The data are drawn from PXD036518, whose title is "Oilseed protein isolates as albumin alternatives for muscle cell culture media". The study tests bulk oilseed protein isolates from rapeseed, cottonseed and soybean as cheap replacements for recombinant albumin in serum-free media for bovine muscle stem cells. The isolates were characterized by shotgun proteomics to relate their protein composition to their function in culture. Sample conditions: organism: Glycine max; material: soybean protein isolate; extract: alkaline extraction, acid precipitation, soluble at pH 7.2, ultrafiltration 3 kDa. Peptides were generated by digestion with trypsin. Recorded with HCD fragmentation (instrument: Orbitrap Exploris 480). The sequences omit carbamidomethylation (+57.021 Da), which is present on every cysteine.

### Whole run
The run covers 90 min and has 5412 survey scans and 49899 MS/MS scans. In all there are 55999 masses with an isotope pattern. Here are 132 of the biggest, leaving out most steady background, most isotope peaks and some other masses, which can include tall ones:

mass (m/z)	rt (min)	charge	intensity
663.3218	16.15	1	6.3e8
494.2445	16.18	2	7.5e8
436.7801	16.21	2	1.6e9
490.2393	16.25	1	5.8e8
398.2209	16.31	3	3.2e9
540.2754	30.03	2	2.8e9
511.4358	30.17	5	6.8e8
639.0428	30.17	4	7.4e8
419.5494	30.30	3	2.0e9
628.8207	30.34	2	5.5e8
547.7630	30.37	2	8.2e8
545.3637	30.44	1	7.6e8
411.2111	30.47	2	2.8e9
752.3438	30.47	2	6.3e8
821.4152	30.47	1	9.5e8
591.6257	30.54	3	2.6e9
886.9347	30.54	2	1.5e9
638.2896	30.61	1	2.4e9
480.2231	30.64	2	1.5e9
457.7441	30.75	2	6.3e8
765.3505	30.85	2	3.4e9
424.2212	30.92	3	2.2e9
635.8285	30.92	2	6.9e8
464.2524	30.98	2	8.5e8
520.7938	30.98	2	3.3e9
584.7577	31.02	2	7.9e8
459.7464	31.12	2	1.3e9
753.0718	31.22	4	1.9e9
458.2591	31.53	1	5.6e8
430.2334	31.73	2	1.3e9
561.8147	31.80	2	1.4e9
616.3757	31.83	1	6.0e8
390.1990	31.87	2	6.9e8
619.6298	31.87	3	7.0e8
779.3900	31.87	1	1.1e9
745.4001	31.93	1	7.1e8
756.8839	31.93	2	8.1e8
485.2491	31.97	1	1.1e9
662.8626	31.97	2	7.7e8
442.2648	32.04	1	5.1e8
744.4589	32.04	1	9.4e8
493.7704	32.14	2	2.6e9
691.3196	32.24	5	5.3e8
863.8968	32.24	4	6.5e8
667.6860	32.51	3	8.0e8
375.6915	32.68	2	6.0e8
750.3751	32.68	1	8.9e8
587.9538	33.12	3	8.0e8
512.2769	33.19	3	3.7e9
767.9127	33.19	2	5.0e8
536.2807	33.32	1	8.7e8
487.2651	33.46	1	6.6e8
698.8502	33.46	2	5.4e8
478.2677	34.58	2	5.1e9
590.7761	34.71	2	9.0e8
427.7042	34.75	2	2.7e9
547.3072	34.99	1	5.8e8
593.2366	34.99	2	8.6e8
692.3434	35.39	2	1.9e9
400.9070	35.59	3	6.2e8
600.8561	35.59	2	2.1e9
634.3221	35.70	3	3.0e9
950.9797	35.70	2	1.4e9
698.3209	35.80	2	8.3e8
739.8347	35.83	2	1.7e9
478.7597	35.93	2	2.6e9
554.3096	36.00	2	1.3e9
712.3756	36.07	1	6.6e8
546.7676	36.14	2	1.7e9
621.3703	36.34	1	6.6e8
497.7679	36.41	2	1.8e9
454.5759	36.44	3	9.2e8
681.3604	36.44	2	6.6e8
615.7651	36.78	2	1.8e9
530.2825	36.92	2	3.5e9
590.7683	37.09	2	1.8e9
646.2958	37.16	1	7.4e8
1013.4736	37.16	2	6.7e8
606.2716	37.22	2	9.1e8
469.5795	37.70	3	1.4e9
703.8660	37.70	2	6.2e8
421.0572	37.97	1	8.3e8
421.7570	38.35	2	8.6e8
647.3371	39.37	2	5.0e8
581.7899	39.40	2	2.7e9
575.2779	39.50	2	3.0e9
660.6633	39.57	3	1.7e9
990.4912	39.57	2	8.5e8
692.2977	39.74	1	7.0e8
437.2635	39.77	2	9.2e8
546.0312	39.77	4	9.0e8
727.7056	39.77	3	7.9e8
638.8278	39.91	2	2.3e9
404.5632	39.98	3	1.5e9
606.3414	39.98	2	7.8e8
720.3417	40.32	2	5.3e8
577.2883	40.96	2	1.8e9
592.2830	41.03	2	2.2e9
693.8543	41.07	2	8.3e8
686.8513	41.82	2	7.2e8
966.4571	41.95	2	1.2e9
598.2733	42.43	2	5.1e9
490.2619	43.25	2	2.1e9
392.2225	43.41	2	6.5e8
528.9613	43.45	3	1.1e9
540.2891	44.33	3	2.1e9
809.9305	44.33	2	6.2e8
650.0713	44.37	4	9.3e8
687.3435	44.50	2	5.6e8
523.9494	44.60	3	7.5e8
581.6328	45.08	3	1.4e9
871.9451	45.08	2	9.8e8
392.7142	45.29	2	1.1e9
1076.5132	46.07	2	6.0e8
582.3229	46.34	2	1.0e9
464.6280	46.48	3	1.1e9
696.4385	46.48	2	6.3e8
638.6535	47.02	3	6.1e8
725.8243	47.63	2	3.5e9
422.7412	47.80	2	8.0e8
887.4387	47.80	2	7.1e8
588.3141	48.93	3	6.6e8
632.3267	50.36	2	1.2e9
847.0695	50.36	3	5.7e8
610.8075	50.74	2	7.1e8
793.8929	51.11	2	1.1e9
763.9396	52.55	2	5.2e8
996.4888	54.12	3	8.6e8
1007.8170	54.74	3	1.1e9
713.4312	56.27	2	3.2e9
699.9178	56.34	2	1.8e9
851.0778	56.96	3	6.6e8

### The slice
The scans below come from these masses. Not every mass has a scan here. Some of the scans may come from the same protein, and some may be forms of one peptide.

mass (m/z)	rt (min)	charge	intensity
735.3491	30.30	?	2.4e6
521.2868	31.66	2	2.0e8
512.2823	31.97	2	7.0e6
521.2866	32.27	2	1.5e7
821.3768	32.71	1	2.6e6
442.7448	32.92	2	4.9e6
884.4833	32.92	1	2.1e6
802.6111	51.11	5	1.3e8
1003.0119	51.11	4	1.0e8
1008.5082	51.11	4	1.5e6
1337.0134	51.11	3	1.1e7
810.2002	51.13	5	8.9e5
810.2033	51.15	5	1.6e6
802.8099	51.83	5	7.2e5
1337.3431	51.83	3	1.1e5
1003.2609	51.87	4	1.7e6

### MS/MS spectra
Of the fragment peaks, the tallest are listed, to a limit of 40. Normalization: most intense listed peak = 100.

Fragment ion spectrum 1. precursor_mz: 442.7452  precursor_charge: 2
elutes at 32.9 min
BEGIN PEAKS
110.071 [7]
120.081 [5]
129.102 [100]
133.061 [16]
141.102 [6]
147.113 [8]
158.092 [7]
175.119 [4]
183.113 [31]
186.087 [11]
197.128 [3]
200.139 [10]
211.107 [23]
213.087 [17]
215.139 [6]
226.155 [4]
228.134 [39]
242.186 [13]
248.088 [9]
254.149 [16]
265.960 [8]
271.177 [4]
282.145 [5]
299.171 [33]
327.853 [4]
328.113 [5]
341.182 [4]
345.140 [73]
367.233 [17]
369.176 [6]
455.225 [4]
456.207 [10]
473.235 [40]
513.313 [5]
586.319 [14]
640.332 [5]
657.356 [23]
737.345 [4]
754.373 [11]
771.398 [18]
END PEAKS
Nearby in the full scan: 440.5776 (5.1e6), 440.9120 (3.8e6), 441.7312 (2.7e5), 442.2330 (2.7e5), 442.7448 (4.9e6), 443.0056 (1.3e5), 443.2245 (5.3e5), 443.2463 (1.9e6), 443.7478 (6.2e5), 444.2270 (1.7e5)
Likeliest peptide: LNALKPDN
Estimated confidence: confident
Alternatives: none found
Source protein: Glycinin G1 (GY1, P04776) (or a close relative)
Fragment assignments:
133.061,y1
158.092,internal NA-CO
186.087,internal NA
200.139,a2
211.107,b2-NH3
213.087,internal PD
226.155,internal KP
228.134,b2
242.186,internal LK
248.088,y2
271.177,a3
282.145,b3-NH3
299.171,b3
328.113,y3-NH3
341.182,internal KPD
345.140,y3
455.225,y4-H2O
456.207,y4-NH3
473.235,y4
586.319,y5
640.332,y6-NH3
657.356,y6
754.373,y7-NH3
771.398,y7

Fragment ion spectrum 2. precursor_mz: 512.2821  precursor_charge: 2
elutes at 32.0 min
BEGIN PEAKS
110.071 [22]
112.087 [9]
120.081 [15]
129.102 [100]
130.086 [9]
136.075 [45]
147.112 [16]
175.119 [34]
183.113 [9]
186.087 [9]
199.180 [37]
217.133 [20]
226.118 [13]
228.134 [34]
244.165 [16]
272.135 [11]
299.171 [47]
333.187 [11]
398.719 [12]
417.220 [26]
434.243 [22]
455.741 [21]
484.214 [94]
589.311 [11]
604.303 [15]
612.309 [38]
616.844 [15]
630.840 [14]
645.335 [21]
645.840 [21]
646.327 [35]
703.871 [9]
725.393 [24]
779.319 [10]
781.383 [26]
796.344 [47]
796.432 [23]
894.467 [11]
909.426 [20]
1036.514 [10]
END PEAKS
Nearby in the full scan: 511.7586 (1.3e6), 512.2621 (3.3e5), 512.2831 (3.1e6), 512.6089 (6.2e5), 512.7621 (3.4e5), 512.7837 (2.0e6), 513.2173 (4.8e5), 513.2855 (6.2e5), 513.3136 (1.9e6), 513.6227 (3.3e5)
Relative to scan 1, this peptide measures about 139.07 Da heavier. Shared peaks include that scan's b2 and b3. Shifted by that mass: that scan's y1 to 272.135 (y2 here), y3 to 484.214 (y4 here), y4 to 612.309 (y5 here), y5 to 725.393 (y6 here), y6 to 796.432 (y7 here).
Likeliest peptide: LNALKPDN(-17.03)R
Estimated confidence: likely
Alternatives: none found
Source protein: Glycinin G1 (GY1, P04776) (or a close relative), if the peptide is right
Fragment assignments:
112.087,imm R-NH3
175.119,y1
228.134,b2
272.135,y2
299.171,b3
398.719,y7++
455.741,y8++
484.214,y4
612.309,y5
725.393,y6
796.432,y7

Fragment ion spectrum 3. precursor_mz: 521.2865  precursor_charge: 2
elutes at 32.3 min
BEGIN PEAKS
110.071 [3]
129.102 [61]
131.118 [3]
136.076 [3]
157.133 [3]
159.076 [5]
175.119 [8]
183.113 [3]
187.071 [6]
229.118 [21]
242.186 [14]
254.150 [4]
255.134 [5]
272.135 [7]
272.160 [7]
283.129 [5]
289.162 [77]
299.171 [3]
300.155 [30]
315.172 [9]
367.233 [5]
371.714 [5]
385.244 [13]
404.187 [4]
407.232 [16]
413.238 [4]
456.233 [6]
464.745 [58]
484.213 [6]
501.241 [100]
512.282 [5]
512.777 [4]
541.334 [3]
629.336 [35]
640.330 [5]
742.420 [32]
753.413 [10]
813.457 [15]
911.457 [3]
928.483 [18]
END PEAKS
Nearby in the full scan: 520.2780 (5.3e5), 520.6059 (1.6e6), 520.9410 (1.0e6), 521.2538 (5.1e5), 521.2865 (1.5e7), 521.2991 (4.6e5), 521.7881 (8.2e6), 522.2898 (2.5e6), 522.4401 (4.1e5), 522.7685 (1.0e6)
Likeliest peptide: LN(+0.98)ALKPDNR
Estimated confidence: confident
Alternatives: none found
Source protein: Glycinin G1 (GY1, P04776) (or a close relative)
Fragment assignments:
159.076,internal N(+0.98)A-CO
175.119,y1
187.071,internal N(+0.98)A
229.118,b2
242.186,internal LK
272.135,y2-NH3
272.160,a3
283.129,b3-NH3
289.162,y2
300.155,b3
315.172,y5++
371.714,y6++
385.244,a4
404.187,y3
407.232,y7++
413.238,b4
456.233,y8-NH3++
464.745,y8++
484.213,y4-NH3
501.241,y4
512.282,precursor-H2O++
512.777,precursor-NH3++
541.334,b5
629.336,y5
742.420,y6
753.413,b7
813.457,y7
911.457,y8-NH3
928.483,y8

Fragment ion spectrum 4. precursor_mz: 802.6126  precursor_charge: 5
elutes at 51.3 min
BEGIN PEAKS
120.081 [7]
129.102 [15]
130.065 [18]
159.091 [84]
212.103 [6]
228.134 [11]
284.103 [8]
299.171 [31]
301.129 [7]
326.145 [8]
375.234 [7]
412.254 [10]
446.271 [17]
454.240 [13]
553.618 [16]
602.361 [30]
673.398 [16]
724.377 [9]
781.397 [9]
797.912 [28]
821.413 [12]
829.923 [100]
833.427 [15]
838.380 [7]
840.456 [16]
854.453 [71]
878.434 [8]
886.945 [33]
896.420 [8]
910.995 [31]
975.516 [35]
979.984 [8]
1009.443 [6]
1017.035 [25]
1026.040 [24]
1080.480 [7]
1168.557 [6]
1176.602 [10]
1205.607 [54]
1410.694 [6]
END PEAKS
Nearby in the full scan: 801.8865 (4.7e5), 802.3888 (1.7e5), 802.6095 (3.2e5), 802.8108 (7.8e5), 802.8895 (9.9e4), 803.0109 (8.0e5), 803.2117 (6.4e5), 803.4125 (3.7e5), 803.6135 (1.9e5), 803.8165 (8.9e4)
Likeliest peptide: LNALKPDNRIESEGGLIETWNPNNKPFQCAGVALSR
Estimated confidence: confident
Alternatives: none found
Source protein: Glycinin G1 (GY1, P04776)
Fragment assignments:
120.081,imm F
159.091,imm W
212.103,internal NP
228.134,b2
299.171,b3
301.129,internal WN
326.145,internal NPN
375.234,y3
412.254,b4
446.271,y4
454.240,internal PNNK
553.618,y15+++
602.361,y6
673.398,y7
724.377,y13++
781.397,y14++
797.912,b15++
821.413,y15-NH3++
829.923,y15++
833.427,y8
854.453,b16++
878.434,y16-NH3++
886.945,y16++
910.995,b17++
975.516,b18++
979.984,y17++
1017.035,b19-H2O++
1026.040,b19++
1205.607,y11

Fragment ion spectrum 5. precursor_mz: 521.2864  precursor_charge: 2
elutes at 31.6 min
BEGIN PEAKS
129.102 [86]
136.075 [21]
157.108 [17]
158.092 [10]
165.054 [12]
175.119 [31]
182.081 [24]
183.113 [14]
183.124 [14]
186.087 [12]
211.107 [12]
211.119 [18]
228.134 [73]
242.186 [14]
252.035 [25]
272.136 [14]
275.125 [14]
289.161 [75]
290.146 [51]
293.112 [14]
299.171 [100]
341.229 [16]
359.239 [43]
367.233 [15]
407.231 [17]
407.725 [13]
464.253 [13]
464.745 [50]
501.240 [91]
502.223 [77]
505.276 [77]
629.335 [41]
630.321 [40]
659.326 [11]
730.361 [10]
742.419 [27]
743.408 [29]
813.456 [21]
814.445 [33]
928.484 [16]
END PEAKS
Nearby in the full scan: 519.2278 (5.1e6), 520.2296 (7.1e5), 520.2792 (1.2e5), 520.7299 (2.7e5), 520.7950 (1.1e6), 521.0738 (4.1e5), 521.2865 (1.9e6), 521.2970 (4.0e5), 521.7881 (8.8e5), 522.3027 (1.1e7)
The same precursor as scan 3. A modification may sit on another residue here, which would move the fragments between the two sites. Recurring here: that scan's y1, y8 and y8++.
Likeliest peptide: LNALKPDN(+0.98)R
Estimated confidence: likely
Alternatives: none found
Source protein: Glycinin G1 (GY1, P04776) (or a close relative), if the peptide is right
Fragment assignments:
157.108,y1-H2O
158.092,y1-NH3
175.119,y1
186.087,internal NA
211.107,b2-NH3
228.134,b2
242.186,internal LK
272.136,y2-H2O
290.146,y2
299.171,b3
407.725,y7++
464.745,y8++
502.223,y4
630.321,y5
743.408,y6
814.445,y7
928.484,y8

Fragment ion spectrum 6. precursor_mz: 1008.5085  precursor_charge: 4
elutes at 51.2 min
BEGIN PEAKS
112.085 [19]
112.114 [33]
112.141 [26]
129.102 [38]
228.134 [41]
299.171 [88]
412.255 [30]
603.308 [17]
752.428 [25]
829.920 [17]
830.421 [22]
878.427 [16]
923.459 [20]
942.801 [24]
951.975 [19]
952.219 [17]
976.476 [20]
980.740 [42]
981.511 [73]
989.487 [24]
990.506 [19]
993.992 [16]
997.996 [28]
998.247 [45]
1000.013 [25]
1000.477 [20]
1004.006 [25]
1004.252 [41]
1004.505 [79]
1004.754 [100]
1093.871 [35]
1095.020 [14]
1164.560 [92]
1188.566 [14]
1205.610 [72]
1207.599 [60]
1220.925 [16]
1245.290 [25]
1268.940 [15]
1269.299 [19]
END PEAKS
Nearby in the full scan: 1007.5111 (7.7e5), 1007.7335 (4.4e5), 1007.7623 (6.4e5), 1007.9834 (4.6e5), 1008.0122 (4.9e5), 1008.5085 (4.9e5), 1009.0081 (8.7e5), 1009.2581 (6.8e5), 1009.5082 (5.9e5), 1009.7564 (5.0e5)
Likeliest peptide: LNALKPDNRIESEGGLIETWNPNNKPFQCAGVALSR + a sodium ion in place of a proton (+21.982 Da) (site open)
Estimated confidence: possible
Alternatives: none found
Source protein: Glycinin G1 (GY1, P04776), if the peptide is right
Fragment assignments:
112.085,imm R-NH3
228.134,b2
299.171,b3
412.255,b4
603.308,y11++
752.428,b7
829.920,y15++
830.421,y15++ M+1
878.427,y16-NH3++
942.801,b25+++
1004.006,precursor-H2O++++
1004.252,precursor-NH3++++
1004.505,precursor-NH3++++ M+1
1004.754,precursor-NH3++++ M+2
1093.871,y29+++
1095.020,y19++
1164.560,y31+++
1205.610,y11

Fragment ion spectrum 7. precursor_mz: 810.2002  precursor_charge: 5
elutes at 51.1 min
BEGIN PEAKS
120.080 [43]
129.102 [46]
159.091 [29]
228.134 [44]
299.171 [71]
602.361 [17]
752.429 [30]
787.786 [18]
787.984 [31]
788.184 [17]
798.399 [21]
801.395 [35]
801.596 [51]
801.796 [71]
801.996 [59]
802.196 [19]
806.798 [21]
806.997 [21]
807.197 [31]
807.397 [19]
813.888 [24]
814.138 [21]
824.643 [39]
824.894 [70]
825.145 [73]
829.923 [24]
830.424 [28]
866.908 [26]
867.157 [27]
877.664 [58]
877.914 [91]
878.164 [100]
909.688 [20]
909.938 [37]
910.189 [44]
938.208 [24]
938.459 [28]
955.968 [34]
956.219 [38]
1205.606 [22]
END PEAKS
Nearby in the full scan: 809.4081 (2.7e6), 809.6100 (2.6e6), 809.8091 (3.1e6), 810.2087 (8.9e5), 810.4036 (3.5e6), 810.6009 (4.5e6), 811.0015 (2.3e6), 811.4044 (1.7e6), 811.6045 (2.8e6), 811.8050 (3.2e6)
Likeliest peptide: LNALKPDNRIESEGGLIETWNPNNKPFQCAGVALSR and a calcium ion in place of two protons (+37.947 Da), position not fixed by the fragments
Estimated confidence: possible
Alternatives: none found
Source protein: Glycinin G1 (GY1, P04776), if the peptide is right
Fragment assignments:
120.080,imm F
159.091,imm W
228.134,b2
299.171,b3
602.361,y6
752.429,b7
806.798,precursor-NH3^5
806.997,precursor-NH3^5 M+1
807.197,precursor-NH3^5 M+2
807.397,precursor-NH3^5 M+3
829.923,y15++
830.424,y15++ M+1
1205.606,y11

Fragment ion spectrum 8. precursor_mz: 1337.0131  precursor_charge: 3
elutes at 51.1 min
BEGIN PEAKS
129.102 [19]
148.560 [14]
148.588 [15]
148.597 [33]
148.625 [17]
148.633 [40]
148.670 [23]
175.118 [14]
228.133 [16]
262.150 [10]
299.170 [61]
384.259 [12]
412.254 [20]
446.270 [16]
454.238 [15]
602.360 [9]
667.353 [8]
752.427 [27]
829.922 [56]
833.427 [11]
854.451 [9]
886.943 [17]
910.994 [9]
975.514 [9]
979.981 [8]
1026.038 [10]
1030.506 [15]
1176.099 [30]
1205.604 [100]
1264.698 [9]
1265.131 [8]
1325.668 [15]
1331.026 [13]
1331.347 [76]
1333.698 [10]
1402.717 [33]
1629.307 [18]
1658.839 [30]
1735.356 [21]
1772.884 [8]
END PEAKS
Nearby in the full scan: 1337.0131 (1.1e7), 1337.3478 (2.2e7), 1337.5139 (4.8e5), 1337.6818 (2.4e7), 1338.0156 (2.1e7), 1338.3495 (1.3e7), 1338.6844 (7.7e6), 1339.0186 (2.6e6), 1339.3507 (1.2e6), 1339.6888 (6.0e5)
The same neutral mass as scan 4, at another charge and at about the same time. Recurring here: scan 4's b19++, y4, y6, y8, y11, y15++, y16++ and y17++.
Likeliest peptide: LNALKPDNRIESEGGLIETWNPNNKPFQCAGVALSR
Estimated confidence: confident
Alternatives: none found
Source protein: Glycinin G1 (GY1, P04776)
Fragment assignments:
175.118,y1
228.133,b2
262.150,y2
299.170,b3
384.259,a4
412.254,b4
446.270,y4
454.238,internal PNNK
602.360,y6
667.353,y12++
752.427,b7
829.922,y15++
833.427,y8
854.451,b16++
886.943,y16++
910.994,b17++
975.514,b18++
979.981,y17++
1026.038,b19++
1030.506,y18++
1176.099,b21++
1205.604,y11
1264.698,b11
1265.131,y23++
1331.347,precursor-NH3+++
1333.698,y12
1402.717,b25++
1629.307,y29++
1658.839,y15
1735.356,y31++
1772.884,y16

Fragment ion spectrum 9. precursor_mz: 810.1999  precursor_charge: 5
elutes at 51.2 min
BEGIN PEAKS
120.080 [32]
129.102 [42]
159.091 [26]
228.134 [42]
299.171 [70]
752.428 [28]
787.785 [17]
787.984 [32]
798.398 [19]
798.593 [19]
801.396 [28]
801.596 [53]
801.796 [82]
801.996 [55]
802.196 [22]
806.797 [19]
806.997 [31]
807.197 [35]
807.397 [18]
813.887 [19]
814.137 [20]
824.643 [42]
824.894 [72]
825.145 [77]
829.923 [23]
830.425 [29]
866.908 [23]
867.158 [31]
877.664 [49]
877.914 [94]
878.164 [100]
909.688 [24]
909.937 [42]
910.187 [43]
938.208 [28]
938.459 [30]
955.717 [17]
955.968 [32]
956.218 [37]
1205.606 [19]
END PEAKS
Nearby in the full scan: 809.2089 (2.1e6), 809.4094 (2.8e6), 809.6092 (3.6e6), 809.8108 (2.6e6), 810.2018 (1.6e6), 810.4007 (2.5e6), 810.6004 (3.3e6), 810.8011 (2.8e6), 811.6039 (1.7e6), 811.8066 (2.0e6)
Likeliest peptide: LNALKPDNRIESEGGLIETWNPNNKPFQCAGVALSR + a calcium ion in place of two protons (+37.947 Da) (site open)
Estimated confidence: possible
Alternatives: none found
Source protein: Glycinin G1 (GY1, P04776), if the peptide is right
Fragment assignments:
120.080,imm F
159.091,imm W
228.134,b2
299.171,b3
752.428,b7
806.797,precursor-NH3^5
806.997,precursor-NH3^5 M+1
807.197,precursor-NH3^5 M+2
807.397,precursor-NH3^5 M+3
829.923,y15++
830.425,y15++ M+1
1205.606,y11

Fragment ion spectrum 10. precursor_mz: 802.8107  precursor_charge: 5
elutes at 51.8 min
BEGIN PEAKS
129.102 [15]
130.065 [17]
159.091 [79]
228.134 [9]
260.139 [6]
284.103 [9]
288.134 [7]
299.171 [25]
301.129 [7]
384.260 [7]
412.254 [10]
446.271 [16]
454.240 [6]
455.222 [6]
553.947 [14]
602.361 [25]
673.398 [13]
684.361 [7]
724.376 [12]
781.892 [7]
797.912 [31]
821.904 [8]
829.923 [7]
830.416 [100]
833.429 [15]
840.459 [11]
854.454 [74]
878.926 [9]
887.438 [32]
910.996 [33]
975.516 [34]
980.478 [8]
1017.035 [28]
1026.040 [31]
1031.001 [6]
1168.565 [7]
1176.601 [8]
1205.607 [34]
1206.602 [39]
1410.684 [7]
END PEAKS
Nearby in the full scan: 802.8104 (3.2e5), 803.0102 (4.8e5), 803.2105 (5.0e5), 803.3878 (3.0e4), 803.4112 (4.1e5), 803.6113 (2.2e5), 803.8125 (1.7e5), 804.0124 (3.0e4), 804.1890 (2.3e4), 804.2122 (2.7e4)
Against scan 4, the neutral mass is about 0.99 Da heavier. The peaks in common include that scan's b18++, b19++, y4, y6, y7, y8, y11 and y13++. Moved by the same mass, divided by the ion's charge: scan 4's y14++ to 781.892, y15++ to 830.416, y15+++ to 553.947, y16++ to 887.438, y17++ to 980.478.
Likeliest peptide: LNALKPDNRIESEGGLIETWNPN(+0.98)NKPFQCAGVALSR
Estimated confidence: possible
Alternatives: LNALKPDNRIESEGGLIETWN(+0.98)PNNKPFQCAGVALSR [unlikely]; LNALKPDNRIESEGGLIETWNPNN(+0.98)KPFQCAGVALSR [unlikely]; LNALKPDNRIESEGGLIETWNPNNKPFQ(+0.98)CAGVALSR [unlikely]
Too few site-determining ions to place the modification firmly.
Source protein: Glycinin G1 (GY1, P04776)
Fragment assignments (top candidate):
159.091,imm W
228.134,b2
260.139,internal TW-CO
288.134,internal TW
299.171,b3
301.129,internal WN
384.260,a4
412.254,b4
446.271,y4
455.222,internal KPDN
553.947,y15+++
602.361,y6
673.398,y7
684.361,b19+++
724.376,y13++
781.892,y14++
797.912,b15++
821.904,y15-NH3++
830.416,y15++
833.429,y8
854.454,b16++
878.926,y16-NH3++
887.438,y16++
910.996,b17++
975.516,b18++
980.478,y17++
1017.035,b19-H2O++
1026.040,b19++
1031.001,y18++
1205.607,y11
1206.602,y11 M+1

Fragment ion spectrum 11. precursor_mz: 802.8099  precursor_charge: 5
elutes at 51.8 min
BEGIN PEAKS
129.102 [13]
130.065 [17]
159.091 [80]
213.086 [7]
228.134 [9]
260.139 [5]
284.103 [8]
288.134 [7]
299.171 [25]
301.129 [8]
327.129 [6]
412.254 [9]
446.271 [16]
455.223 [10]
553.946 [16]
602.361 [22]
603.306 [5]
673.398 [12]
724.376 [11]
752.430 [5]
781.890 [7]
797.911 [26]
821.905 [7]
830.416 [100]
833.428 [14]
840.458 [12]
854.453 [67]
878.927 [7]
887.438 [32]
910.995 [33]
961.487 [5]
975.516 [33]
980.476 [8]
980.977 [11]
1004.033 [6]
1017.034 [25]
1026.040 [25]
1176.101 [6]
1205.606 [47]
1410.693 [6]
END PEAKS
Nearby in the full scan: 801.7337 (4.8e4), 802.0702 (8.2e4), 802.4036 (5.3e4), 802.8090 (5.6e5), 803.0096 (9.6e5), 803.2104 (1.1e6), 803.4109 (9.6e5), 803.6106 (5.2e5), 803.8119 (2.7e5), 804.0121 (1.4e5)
Relative to scan 4, the neutral mass is about 0.99 Da heavier. The peaks in common include that scan's b18++, b19++, y4, y6, y7, y8, y11 and y13++. Moved by the same mass, divided by the ion's charge: scan 4's y14++ to 781.890, y15++ to 830.416, y15+++ to 553.946, y16++ to 887.438, y17++ to 980.476.
Likeliest peptide: LNALKPDNRIESEGGLIETWNPN(+0.98)NKPFQCAGVALSR
Estimated confidence: probable
Alternatives: LNALKPDNRIESEGGLIETWNPNN(+0.98)KPFQCAGVALSR [unlikely]
Too few site-determining ions to place the modification firmly.
Source protein: Glycinin G1 (GY1, P04776)
Fragment assignments (top candidate):
159.091,imm W
213.086,internal PD
228.134,b2
260.139,internal TW-CO
288.134,internal TW
299.171,b3
301.129,internal WN
327.129,internal PDN
412.254,b4
446.271,y4
455.223,internal KPDN
553.946,y15+++
602.361,y6
603.306,y11++
673.398,y7
724.376,y13++
752.430,b7
781.890,y14++
797.911,b15++
821.905,y15-NH3++
830.416,y15++
833.428,y8
854.453,b16++
878.927,y16-NH3++
887.438,y16++
910.995,b17++
961.487,y9
975.516,b18++
980.476,y17++
980.977,y17++ M+1
1017.034,b19-H2O++
1026.040,b19++
1176.101,b21++
1205.606,y11

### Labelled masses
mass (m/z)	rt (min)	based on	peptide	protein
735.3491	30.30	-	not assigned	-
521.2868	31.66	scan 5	LNALKPDN(+0.98)R (uncertain)	GY1 (or a close relative), if the peptide is right
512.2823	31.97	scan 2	LNALKPDN(-17.03)R (uncertain)	GY1 (or a close relative), if the peptide is right
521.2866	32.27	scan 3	LN(+0.98)ALKPDNR	GY1 (or a close relative)
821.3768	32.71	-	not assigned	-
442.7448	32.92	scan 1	LNALKPDN	GY1 (or a close relative)
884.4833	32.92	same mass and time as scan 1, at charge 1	LNALKPDN	GY1 (or a close relative)
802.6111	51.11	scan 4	LNALKPDNRIESEGGLIETWNPNNKPFQCAGVALSR	GY1
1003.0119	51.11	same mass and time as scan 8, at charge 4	LNALKPDNRIESEGGLIETWNPNNKPFQCAGVALSR	GY1
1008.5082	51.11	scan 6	LNALKPDNRIESEGGLIETWNPNNKPFQCAGVALSR with a sodium ion in place of a proton (+21.982 Da) (unlocalised) (only a guess)	GY1, if the peptide is right
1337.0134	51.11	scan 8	LNALKPDNRIESEGGLIETWNPNNKPFQCAGVALSR	GY1
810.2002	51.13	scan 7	LNALKPDNRIESEGGLIETWNPNNKPFQCAGVALSR, carrying a calcium ion in place of two protons (+37.947 Da) at an undetermined site (only a guess)	GY1, if the peptide is right
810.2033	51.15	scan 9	LNALKPDNRIESEGGLIETWNPNNKPFQCAGVALSR with a calcium ion in place of two protons (+37.947 Da); the site is not settled (only a guess)	GY1, if the peptide is right
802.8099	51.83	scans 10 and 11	LNALKPDNRIESEGGLIETWNPN(+0.98)NKPFQCAGVALSR (site uncertain)	GY1
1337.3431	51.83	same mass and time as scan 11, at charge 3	LNALKPDNRIESEGGLIETWNPN(+0.98)NKPFQCAGVALSR (site uncertain)	GY1
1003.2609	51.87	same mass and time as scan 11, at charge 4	LNALKPDNRIESEGGLIETWNPN(+0.98)NKPFQCAGVALSR (site uncertain)	GY1

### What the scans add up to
- Scans 1, 3, 4, 8, 10 and 11: 3 peptides of Glycinin G1 (GY1, P04776). These scans cover residues 36-71 of its 495 residues. 2 of the peptides could also come from a close relative. Scans 2, 5, 6, 7 and 9 may belong here too.